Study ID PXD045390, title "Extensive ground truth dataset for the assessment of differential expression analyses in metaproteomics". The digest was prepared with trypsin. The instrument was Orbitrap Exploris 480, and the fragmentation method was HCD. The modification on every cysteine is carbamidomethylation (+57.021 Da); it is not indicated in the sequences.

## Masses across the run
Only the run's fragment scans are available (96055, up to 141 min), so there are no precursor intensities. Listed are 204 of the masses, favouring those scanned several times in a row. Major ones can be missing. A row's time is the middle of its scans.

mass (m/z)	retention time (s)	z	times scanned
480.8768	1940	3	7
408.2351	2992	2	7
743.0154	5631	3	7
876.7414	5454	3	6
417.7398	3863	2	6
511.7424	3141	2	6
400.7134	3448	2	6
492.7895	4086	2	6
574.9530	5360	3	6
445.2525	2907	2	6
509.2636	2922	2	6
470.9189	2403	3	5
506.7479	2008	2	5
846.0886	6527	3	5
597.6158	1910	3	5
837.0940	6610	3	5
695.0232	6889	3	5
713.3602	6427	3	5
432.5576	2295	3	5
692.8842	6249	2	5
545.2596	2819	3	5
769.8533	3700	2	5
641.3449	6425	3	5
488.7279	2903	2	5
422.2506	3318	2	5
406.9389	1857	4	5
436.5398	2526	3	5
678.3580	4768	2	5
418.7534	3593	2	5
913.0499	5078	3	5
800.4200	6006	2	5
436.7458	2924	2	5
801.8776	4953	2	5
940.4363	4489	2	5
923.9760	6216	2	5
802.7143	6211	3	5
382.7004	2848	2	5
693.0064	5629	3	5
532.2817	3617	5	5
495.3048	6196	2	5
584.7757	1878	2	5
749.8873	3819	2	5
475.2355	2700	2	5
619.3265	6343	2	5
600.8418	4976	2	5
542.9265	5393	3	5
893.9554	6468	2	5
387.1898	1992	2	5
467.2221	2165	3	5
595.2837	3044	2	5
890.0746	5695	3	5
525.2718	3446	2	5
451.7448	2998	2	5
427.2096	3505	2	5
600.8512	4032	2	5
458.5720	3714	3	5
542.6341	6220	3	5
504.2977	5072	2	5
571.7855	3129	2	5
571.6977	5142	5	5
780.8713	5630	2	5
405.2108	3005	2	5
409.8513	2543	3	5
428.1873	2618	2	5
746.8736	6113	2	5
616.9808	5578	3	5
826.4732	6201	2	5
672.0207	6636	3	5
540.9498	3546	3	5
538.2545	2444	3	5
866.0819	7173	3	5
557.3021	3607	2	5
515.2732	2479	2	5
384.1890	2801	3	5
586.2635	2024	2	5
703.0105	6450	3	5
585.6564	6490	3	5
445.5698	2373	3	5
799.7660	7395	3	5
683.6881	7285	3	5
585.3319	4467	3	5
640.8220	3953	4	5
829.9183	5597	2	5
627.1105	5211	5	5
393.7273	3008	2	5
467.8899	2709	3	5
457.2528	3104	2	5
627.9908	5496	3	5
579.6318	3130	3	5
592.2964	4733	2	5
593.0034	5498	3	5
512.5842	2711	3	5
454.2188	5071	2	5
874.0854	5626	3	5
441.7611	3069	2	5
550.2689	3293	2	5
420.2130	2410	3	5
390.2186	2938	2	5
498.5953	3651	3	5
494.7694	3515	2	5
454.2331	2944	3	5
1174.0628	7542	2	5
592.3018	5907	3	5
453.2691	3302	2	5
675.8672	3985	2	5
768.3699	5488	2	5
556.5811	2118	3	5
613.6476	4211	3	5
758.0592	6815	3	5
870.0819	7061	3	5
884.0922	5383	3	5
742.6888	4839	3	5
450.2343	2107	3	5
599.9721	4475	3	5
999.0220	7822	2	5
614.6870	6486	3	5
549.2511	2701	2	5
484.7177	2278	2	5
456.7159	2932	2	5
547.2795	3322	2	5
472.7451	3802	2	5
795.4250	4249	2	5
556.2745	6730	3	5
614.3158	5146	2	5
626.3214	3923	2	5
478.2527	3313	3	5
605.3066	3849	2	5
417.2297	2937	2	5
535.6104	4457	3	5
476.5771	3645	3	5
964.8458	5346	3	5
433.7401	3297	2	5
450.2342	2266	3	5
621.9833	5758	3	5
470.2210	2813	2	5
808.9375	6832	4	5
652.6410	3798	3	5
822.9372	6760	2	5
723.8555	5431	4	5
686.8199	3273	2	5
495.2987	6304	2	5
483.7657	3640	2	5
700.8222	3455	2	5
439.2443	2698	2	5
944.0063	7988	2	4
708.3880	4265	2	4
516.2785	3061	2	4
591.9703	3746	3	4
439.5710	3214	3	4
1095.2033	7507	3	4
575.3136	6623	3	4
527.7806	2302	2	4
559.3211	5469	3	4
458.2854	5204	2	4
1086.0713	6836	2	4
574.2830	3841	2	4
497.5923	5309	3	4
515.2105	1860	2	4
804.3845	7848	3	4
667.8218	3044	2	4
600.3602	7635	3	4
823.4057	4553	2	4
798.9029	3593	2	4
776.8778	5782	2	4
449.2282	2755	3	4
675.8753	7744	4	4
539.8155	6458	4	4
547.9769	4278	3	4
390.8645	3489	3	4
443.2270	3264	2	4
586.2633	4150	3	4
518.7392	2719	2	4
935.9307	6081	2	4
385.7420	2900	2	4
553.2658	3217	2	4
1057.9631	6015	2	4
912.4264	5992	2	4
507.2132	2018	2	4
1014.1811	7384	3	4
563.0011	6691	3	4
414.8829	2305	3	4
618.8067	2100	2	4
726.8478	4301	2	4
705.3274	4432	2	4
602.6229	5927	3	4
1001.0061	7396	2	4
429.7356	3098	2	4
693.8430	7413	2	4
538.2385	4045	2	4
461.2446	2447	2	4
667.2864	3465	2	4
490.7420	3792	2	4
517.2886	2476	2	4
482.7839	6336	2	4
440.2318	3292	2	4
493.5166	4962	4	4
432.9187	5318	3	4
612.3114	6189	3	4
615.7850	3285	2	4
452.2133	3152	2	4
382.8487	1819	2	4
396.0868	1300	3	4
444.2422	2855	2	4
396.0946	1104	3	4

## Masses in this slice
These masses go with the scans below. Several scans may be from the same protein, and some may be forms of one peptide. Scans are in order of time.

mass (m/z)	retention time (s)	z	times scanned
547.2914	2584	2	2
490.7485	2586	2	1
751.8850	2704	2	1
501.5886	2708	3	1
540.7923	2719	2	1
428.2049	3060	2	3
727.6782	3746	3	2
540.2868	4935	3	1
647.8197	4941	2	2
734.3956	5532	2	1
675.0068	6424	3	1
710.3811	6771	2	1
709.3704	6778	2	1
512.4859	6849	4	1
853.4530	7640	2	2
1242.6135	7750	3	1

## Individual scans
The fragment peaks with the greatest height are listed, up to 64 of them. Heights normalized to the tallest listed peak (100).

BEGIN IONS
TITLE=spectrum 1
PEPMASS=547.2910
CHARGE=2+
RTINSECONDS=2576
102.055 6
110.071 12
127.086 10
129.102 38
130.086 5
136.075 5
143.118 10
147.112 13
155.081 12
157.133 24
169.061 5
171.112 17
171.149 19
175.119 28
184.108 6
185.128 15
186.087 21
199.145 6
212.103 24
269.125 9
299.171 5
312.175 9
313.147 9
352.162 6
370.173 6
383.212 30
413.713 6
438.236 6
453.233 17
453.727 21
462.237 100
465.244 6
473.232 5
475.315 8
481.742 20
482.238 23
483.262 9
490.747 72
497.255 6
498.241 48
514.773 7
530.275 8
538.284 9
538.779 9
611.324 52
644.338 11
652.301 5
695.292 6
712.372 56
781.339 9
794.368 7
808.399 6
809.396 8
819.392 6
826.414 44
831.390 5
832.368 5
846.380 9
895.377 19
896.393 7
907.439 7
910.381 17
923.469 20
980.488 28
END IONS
Hits: {"IGPNTLDAHR": "99%"}
From: Dsb family thioredoxin protein (RL2388, Q1MGP1, Rhizobium johnstonii)
Annotation: 175.119 y1, 312.175 y2, 383.212 y3, 498.241 y4, 611.324 y5, 712.372 y6, 826.414 y7, 413.713 y7^2, 923.469 y8, 462.237 y8^2, 980.488 y9, 490.747 y9^2, 171.112 b2, 808.399 y7-H2O, 809.396 y7-NH3, 453.233 y8-H2O^2, 453.727 y8-NH3^2, 481.742 y9-H2O^2, 482.238 y9-NH3^2, 465.244 b5-H2O, 143.118 a2, 538.284 precursor-H2O^2, 538.779 precursor-NH3^2, 127.086 internal GP-CO, 155.081 internal GP, 184.108 internal PN-CO, 212.103 internal PN, 269.125 internal GPN, 313.147 internal PNT, 370.173 internal GPNT, 110.071 imm(H)

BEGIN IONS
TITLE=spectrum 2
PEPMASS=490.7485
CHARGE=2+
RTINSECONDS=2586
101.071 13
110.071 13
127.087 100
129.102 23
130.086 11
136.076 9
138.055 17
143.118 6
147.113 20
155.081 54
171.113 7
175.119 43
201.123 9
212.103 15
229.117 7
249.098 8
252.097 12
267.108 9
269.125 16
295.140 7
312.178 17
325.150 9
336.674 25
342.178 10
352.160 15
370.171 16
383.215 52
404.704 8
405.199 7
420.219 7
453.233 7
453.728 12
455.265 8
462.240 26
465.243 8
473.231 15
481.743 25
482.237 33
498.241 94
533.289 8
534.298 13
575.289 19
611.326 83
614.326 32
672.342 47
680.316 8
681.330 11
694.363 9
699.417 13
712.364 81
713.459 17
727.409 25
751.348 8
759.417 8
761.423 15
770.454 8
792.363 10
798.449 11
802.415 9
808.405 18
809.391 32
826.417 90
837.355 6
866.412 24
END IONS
Compared with scan 1, this peptide measures about 113.09 Da lighter. The peaks in common include that scan's y1, y2, y3, y4, y5, y7 and y8^2.
Hits: {"GPNTLDAHR": "99%"}
From: Dsb family thioredoxin protein (RL2388, Q1MGP1, Rhizobium johnstonii)
Annotation: 175.119 y1, 312.178 y2, 383.215 y3, 498.241 y4, 611.326 y5, 826.417 y7, 462.240 y8^2, 155.081 b2, 269.125 b3, 370.171 b4, 694.363 y6-H2O, 808.405 y7-H2O, 809.391 y7-NH3, 404.704 y7-H2O^2, 405.199 y7-NH3^2, 453.233 y8-H2O^2, 453.728 y8-NH3^2, 252.097 b3-NH3, 352.160 b4-H2O, 465.243 b5-H2O, 127.087 a2, 342.178 a4, 481.743 precursor-H2O^2, 482.237 precursor-NH3^2, 201.123 internal LD-CO, 212.103 internal PN, 229.117 internal LD, 110.071 imm(H)

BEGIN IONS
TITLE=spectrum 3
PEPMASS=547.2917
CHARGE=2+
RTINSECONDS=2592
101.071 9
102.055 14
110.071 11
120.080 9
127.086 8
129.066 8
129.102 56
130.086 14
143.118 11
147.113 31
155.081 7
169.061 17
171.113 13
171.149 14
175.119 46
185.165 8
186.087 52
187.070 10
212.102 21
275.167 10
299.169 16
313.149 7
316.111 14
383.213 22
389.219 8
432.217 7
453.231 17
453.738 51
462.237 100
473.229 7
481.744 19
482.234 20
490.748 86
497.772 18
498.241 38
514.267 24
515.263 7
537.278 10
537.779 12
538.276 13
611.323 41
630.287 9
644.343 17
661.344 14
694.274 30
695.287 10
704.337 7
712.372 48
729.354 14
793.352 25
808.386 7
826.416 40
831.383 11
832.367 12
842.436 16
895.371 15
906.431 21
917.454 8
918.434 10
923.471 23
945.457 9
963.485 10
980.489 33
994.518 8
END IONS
Same precursor as scan 1 and at about the same time. The peaks in common include that scan's y4, y5, y6, y7, y8, y8^2, y9 and y9^2.
Hits: {"IGPNTLDAHR": "99%"}
From: Dsb family thioredoxin protein (RL2388, Q1MGP1, Rhizobium johnstonii)
Annotation: 175.119 y1, 383.213 y3, 498.241 y4, 611.323 y5, 712.372 y6, 826.416 y7, 923.471 y8, 462.237 y8^2, 980.489 y9, 490.748 y9^2, 171.113 b2, 453.231 y8-H2O^2, 481.744 y9-H2O^2, 482.234 y9-NH3^2, 143.118 a2, 127.086 internal GP-CO, 155.081 internal GP, 187.070 internal DA, 212.102 internal PN, 313.149 internal PNT, 110.071 imm(H)

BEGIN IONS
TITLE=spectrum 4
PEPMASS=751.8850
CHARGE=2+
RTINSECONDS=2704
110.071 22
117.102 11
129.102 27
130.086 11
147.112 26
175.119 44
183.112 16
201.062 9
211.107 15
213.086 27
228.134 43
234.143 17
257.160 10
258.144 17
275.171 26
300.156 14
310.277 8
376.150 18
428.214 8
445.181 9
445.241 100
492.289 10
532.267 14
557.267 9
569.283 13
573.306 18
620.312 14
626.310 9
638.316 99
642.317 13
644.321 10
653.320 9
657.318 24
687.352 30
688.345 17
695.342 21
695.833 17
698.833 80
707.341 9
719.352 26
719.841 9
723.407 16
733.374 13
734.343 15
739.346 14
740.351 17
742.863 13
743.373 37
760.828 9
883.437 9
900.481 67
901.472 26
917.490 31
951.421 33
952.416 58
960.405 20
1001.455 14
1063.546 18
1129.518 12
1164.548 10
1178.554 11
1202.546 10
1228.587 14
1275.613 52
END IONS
Hits: {"LNPDYPKEGVDQK": "90%"}
From: Dsb family thioredoxin protein (RL2388, Q1MGP1, Rhizobium johnstonii)
Annotation: 147.112 y1, 275.171 y2, 900.481 y8, 1063.546 y9, 532.267 y9^2, 1178.554 y10, 1275.613 y11, 638.316 y11^2, 695.342 y12^2, 228.134 b2, 1228.587 b11, 129.102 y1-H2O, 130.086 y1-NH3, 257.160 y2-H2O, 258.144 y2-NH3, 657.318 y6-H2O, 883.437 y8-NH3, 211.107 b2-NH3, 742.863 precursor-H2O^2, 743.373 precursor-NH3^2, 376.150 internal PDY, 626.310 internal PKEGVD

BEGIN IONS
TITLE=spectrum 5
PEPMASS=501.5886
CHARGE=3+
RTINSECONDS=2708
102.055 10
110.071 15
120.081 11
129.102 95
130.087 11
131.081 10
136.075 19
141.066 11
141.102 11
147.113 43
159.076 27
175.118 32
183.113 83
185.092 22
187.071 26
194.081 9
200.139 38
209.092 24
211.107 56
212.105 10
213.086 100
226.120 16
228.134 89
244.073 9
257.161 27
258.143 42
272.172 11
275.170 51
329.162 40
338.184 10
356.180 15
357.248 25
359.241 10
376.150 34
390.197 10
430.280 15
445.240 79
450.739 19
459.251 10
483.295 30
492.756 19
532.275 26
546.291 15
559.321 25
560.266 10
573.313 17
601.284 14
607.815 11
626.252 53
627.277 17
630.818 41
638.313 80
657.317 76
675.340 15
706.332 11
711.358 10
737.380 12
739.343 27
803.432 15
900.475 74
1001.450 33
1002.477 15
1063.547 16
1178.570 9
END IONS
Same neutral mass as scan 4, at another charge and at about the same time. Recurring here: scan 4's b2, y1, y2, y8, y9, y9^2, y10 and y11^2.
Hits: {"LNPDYPKEGVDQK": "99%"}
From: Dsb family thioredoxin protein (RL2388, Q1MGP1, Rhizobium johnstonii)
Annotation: 147.113 y1, 275.170 y2, 390.197 y3, 546.291 y5, 675.340 y6, 803.432 y7, 900.475 y8, 450.739 y8^2, 1063.547 y9, 532.275 y9^2, 1178.570 y10, 638.313 y11^2, 228.134 b2, 129.102 y1-H2O, 130.087 y1-NH3, 257.161 y2-H2O, 258.143 y2-NH3, 657.317 y6-H2O, 329.162 y6-H2O^2, 211.107 b2-NH3, 200.139 a2, 159.076 internal EG-CO, 185.092 internal PD-CO, 187.071 internal EG, 212.105 internal NP, 213.086 internal PD, 376.150 internal PDY, 102.055 imm(E), 136.075 imm(Y)

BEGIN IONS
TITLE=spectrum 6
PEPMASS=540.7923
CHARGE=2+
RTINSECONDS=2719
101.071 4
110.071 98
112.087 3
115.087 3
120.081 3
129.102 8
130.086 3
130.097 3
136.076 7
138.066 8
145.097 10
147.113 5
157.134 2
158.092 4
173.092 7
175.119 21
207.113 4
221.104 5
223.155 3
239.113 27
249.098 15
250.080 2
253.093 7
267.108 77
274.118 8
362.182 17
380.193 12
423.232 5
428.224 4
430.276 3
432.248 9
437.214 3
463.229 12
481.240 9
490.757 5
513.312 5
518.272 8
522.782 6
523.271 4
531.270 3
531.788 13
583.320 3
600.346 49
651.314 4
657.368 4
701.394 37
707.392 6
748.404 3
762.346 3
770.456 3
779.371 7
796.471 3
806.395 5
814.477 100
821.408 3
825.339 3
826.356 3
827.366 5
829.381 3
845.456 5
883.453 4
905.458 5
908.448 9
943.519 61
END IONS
Hits: {"HELTPSGLAR": "99%"}
From: Phage-related transcriptional regulator (RL0568, Q1MLU2, Rhizobium johnstonii)
Annotation: 175.119 y1, 600.346 y6, 701.394 y7, 814.477 y8, 943.519 y9, 267.108 b2, 380.193 b3, 481.240 b4, 158.092 y1-NH3, 583.320 y6-NH3, 796.471 y8-H2O, 249.098 b2-H2O, 362.182 b3-H2O, 463.229 b4-H2O, 239.113 a2, 531.788 precursor-H2O^2, 110.071 imm(H), 112.087 imm(R-NH3)

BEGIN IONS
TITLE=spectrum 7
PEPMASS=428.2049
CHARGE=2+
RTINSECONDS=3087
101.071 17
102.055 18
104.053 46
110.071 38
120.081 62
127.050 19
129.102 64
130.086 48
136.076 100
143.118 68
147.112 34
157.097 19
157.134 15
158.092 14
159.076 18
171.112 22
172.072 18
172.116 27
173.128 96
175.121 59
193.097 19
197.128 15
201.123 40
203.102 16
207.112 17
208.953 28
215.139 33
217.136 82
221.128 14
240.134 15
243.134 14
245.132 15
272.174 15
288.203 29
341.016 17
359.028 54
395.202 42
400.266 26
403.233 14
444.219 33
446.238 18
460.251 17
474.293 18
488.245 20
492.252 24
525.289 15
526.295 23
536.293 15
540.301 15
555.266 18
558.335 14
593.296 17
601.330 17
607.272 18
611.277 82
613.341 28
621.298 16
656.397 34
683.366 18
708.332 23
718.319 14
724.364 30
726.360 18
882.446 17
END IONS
Hits: {"MLTDYGR": "75%"}
From: Dsb family thioredoxin protein (RL2388, Q1MGP1, Rhizobium johnstonii), if the peptide is right
Annotation: 175.121 y1, 395.202 y3, 611.277 y5, 724.364 y6, 245.132 b2, 158.092 y1-NH3, 217.136 a2, 104.053 imm(M), 136.076 imm(Y)

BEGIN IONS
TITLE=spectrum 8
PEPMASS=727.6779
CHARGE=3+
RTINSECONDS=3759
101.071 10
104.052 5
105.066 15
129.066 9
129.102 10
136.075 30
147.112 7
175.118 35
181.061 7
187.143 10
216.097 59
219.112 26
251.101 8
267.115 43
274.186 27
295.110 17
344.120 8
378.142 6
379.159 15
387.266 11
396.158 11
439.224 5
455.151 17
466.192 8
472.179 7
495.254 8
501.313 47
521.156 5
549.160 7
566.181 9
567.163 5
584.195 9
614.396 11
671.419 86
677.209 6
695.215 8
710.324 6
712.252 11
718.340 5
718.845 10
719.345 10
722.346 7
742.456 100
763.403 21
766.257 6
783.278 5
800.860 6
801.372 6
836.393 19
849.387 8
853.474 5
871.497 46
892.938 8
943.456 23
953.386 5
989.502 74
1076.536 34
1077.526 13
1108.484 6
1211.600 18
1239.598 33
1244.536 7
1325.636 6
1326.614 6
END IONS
Hits: no peptide assigned
Several fragments fit a peptide of similar m/z: SQYSPEPNIYTR/2 at m/z 727.85, with 175.118 y1, 216.097 b2, 379.159 b3, 466.192 b4, 989.502 y8, 1076.536 y9, 1239.598 y10

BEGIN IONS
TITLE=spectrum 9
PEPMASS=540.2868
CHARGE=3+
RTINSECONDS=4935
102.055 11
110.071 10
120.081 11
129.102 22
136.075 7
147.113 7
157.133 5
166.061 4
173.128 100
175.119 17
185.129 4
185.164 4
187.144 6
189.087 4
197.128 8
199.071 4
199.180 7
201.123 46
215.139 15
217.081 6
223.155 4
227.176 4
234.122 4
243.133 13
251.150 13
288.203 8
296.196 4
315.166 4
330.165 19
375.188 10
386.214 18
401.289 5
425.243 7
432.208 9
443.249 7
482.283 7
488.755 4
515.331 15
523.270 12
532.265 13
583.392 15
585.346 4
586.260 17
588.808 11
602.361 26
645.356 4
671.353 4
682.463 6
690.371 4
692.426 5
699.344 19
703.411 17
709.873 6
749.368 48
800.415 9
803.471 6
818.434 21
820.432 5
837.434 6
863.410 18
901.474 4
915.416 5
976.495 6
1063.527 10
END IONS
Hits: {"SIELLSLNPEHPNR": "50%", "SIELISLNPEHPNR": "50%"}
Mass alone cannot separate the I and L versions.
From: Phage-related transcriptional regulator (RL0568, Q1MLU2, Rhizobium johnstonii)
Annotation, taking the likeliest candidate: 175.119 y1, 386.214 y3, 523.270 y4, 749.368 y6, 375.188 y6^2, 863.410 y7, 432.208 y7^2, 976.495 y8, 488.755 y8^2, 1063.527 y9, 532.265 y9^2, 588.808 y10^2, 645.356 y11^2, 709.873 y12^2, 201.123 b2, 330.165 b3, 443.249 b4, 425.243 b4-H2O, 173.128 a2, 199.180 internal LL-CO, 215.139 internal IE-CO, 227.176 internal LL, 243.133 internal IE, 315.166 internal SLN, 102.055 imm(E), 110.071 imm(H)
Probably mixed in: LHYGDLTDTSNLIR/3 at m/z 539.95, with 251.150 b2, 288.203 y2, 401.289 y3, 515.331 y4, 586.260 b5, 602.361 y5, 699.344 b6, 703.411 y6, 818.434 y7, 915.416 b8

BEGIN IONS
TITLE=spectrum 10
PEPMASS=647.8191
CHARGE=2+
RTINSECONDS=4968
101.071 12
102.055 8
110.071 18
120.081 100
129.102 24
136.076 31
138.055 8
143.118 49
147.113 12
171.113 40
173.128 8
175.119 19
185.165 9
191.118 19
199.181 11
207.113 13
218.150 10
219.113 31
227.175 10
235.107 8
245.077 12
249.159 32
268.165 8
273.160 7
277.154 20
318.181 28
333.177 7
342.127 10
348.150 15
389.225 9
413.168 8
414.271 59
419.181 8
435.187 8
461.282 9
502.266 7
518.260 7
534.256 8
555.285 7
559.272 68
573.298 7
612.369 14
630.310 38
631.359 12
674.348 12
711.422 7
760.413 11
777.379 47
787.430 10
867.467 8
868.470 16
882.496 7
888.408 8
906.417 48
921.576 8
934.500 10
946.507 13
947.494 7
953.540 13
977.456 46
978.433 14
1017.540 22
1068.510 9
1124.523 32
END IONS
Hits: {"AVFAEFAPEDAK": "99%"}
From: DUF2000 family protein (RL3266, Q1ME72, Rhizobium johnstonii)
Annotation: 147.113 y1, 218.150 y2, 333.177 y3, 559.272 y5, 630.310 y6, 777.379 y7, 906.417 y8, 977.456 y9, 1124.523 y10, 171.113 b2, 318.181 b3, 518.260 b5, 129.102 y1-H2O, 888.408 y8-H2O, 143.118 a2, 191.118 internal FA-CO, 219.113 internal FA, 245.077 internal ED, 342.127 internal PED, 413.168 internal APED, 102.055 imm(E), 120.081 imm(F)

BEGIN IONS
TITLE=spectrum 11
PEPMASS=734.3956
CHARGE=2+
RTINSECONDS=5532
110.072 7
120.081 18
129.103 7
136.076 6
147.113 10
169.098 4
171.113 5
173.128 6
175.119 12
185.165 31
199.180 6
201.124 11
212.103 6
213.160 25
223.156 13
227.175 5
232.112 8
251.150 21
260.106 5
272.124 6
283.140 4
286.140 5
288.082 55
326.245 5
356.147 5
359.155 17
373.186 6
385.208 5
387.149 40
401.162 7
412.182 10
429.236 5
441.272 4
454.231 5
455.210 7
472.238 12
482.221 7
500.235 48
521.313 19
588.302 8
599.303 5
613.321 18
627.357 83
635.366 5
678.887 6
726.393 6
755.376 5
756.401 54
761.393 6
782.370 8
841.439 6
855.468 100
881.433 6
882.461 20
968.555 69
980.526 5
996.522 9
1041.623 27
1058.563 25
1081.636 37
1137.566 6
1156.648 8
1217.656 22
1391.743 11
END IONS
Hits: {"DGDVLIVEPGAQVR": "99%"}
From: Phage-related transcriptional regulator (RL0568, Q1MLU2, Rhizobium johnstonii)
Annotation: 175.119 y1, 627.357 y6, 756.401 y7, 855.468 y8, 968.555 y9, 1081.636 y10, 288.082 b3, 387.149 b4, 500.235 b5, 613.321 b6, 482.221 b5-H2O, 359.155 a4, 472.238 a5, 185.165 internal VL-CO, 199.180 internal LI-CO, 213.160 internal VL, 227.175 internal LI, 272.124 internal GDV, 326.245 internal VLI, 385.208 internal GDVL, 441.272 internal DVLI

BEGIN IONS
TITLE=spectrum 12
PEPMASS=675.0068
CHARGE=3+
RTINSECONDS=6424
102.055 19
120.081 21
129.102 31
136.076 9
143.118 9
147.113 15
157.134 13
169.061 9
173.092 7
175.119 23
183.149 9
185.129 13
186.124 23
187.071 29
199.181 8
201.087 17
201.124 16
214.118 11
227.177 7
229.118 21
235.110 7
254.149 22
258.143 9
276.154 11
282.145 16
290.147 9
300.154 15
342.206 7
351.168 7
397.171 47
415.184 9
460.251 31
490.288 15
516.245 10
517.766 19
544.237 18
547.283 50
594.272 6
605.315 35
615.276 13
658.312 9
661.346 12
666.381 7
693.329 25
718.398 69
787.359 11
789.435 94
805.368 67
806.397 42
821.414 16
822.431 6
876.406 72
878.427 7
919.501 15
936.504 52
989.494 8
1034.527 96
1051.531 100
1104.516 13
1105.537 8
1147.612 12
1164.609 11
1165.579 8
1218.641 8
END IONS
Hits: {"NVGDHAVLLDIAEESGLDR": "99%"}
From: Dsb family thioredoxin protein (RL2388, Q1MGP1, Rhizobium johnstonii)
Annotation: 175.119 y1, 290.147 y2, 460.251 y4, 547.283 y5, 805.368 y7, 876.406 y8, 989.494 y9, 1104.516 y10, 214.118 b2, 693.329 b7, 919.501 b9, 1034.527 b10, 517.766 b10^2, 1147.612 b11, 1218.641 b12, 658.312 y6-H2O, 787.359 y7-H2O, 186.124 a2, 258.143 internal SGL, 102.055 imm(E)
Probably mixed in: EGIDFALDTIEK/2 at m/z 675.84, with 147.113 y1, 187.071 b2, 276.154 y2, 300.154 b3, 415.184 b4, 490.288 y4, 605.315 y5, 718.398 y6, 789.435 y7, 936.504 y8, 1051.531 y9, 1164.609 y10

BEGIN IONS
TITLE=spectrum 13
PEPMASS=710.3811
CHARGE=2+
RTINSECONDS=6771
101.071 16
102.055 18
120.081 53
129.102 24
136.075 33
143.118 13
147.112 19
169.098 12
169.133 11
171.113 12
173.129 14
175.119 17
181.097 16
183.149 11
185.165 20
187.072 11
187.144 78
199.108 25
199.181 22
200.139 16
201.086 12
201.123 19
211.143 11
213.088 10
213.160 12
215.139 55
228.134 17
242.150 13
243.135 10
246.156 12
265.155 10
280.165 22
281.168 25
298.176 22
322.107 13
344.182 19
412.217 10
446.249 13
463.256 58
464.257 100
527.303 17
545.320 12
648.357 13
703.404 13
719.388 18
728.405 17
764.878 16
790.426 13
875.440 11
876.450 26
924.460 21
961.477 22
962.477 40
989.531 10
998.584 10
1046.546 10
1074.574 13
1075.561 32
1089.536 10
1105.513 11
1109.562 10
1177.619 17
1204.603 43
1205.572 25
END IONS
Hits: {"TLELSDVDWIAR picked at isotope +2": "70%", "TLEAGRERPYAR picked at isotope +1": "5%"}
Another sequence also explains some of the peaks.
From: Phage-related transcriptional regulator (RL0568, Q1MLU2, Rhizobium johnstonii), if the peptide is right
Annotation, taking the likeliest candidate: 175.119 y1, 246.156 y2, 545.320 y4, 961.477 y8, 215.139 b2, 344.182 b3, 187.144 a2, 102.055 imm(E), 962.477 y8+i

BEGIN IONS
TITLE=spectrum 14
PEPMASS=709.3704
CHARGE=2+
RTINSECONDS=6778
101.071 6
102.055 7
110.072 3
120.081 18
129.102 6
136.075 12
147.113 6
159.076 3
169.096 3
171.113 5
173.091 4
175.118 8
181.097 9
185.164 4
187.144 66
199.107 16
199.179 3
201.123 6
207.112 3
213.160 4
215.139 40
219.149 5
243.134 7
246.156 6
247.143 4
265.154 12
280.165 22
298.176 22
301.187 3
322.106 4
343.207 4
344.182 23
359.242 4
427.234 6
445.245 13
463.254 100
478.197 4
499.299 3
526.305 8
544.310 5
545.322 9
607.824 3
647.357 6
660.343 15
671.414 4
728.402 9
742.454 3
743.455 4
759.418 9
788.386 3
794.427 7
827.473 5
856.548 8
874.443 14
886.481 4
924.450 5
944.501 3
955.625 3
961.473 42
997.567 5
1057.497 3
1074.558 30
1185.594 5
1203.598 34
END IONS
Hits: {"TLELSDVDWIAR": "99%"}
From: Phage-related transcriptional regulator (RL0568, Q1MLU2, Rhizobium johnstonii)
Annotation: 175.118 y1, 246.156 y2, 359.242 y3, 545.322 y4, 660.343 y5, 759.418 y6, 874.443 y7, 961.473 y8, 1074.558 y9, 1203.598 y10, 215.139 b2, 344.182 b3, 1185.594 y10-H2O, 187.144 a2, 201.123 internal LS, 243.134 internal LE, 102.055 imm(E)

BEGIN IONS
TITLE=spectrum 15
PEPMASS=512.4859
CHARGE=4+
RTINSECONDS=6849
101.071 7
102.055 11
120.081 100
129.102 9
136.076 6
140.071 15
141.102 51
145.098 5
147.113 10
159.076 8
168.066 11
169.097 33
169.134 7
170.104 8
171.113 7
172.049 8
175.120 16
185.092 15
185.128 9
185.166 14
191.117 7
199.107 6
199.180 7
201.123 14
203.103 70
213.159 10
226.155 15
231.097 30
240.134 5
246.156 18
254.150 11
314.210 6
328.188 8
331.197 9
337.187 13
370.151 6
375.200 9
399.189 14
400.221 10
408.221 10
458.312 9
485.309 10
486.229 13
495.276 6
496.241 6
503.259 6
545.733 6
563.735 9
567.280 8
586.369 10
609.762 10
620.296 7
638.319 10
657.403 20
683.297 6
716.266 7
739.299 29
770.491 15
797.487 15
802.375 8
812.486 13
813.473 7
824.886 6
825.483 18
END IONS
Hits: unidentified

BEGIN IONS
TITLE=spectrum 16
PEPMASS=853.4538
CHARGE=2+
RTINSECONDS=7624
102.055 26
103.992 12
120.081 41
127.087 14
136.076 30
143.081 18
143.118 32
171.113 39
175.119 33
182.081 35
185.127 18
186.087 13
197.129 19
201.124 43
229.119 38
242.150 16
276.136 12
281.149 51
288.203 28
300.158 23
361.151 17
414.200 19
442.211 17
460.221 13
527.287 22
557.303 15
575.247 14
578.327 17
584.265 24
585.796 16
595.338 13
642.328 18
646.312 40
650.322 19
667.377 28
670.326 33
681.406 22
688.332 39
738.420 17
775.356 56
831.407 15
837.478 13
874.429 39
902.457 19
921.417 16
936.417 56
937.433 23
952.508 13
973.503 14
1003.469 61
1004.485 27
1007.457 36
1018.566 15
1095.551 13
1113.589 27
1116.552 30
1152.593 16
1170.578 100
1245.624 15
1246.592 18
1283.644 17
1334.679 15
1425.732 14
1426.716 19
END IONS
Hits: not identified
Several fragments fit a peptide of similar m/z: DLANILNETDLTEIEVEQDDLR/3 at m/z 853.42, with 175.119 y1, 229.119 b2, 288.203 y2, 300.158 b3, 414.200 b4, 646.312 y5, 775.356 y6, 874.429 y7, 1003.469 y8, 1116.552 y9

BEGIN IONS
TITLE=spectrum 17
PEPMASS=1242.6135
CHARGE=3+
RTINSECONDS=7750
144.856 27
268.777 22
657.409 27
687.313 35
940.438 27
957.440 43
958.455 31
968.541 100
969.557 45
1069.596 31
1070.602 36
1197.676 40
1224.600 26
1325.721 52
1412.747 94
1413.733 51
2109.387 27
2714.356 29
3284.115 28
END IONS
Hits: {"AAQEMGVDGVPFFIFDQQYAVSGAQTPDVLANALR": "40%", "AAQEMGVNGVPFFIFDQQYAVSGAQTPDVLANALR picked at isotope +1": "20%"}
Another sequence also explains some of the peaks.
From: Dsb family thioredoxin protein (RL2388, Q1MGP1, Rhizobium johnstonii) (or a close relative), if the peptide is right
Annotation, taking the likeliest candidate: 657.409 y6, 968.541 y9, 1069.596 y10, 1197.676 y11, 1325.721 y13, 1412.747 y14, 687.313 b7, 1070.602 y10+i

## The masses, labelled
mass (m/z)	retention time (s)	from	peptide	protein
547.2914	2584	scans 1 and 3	IGPNTLDAHR	Dsb family thioredoxin protein (Q1MGP1)
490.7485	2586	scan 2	GPNTLDAHR	Dsb family thioredoxin protein (Q1MGP1)
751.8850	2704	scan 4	LNPDYPKEGVDQK	Dsb family thioredoxin protein (Q1MGP1)
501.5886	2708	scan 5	LNPDYPKEGVDQK	Dsb family thioredoxin protein (Q1MGP1)
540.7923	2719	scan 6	HELTPSGLAR	Phage-related transcriptional regulator (Q1MLU2)
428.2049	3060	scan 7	MLTDYGR (uncertain)	Dsb family thioredoxin protein (Q1MGP1), if the peptide is right
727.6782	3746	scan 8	unassigned	-
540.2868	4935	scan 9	SIELLSLNPEHPNR (I or L uncertain)	Phage-related transcriptional regulator (Q1MLU2)
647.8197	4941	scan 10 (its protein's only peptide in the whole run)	AVFAEFAPEDAK	DUF2000 family protein (Q1ME72) (rests on one peptide)
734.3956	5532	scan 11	DGDVLIVEPGAQVR	Phage-related transcriptional regulator (Q1MLU2)
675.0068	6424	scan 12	NVGDHAVLLDIAEESGLDR	Dsb family thioredoxin protein (Q1MGP1)
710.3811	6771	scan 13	TLELSDVDWIAR picked at isotope +2 (uncertain)	Phage-related transcriptional regulator (Q1MLU2), if the peptide is right
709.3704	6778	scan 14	TLELSDVDWIAR	Phage-related transcriptional regulator (Q1MLU2)
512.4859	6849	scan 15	unassigned	-
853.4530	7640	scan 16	unassigned	-
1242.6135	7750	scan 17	AAQEMGVDGVPFFIFDQQYAVSGAQTPDVLANALR (only a guess)	Dsb family thioredoxin protein (Q1MGP1) (or a close relative), if the peptide is right

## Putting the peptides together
- Scans 1, 2, 3, 4, 5 and 12: 4 peptides of Dsb family thioredoxin protein (RL2388, Q1MGP1, Rhizobium johnstonii). These scans cover residues 46-58, 96-105 and 135-153 of its 223 residues. Scans 7 and 17 may belong here too.
- Scans 6, 9, 11 and 14: 4 peptides of Phage-related transcriptional regulator (RL0568, Q1MLU2, Rhizobium johnstonii). These scans cover residues 18-27, 155-168 and 194-219 of its 225 residues. Scan 13 may belong here too.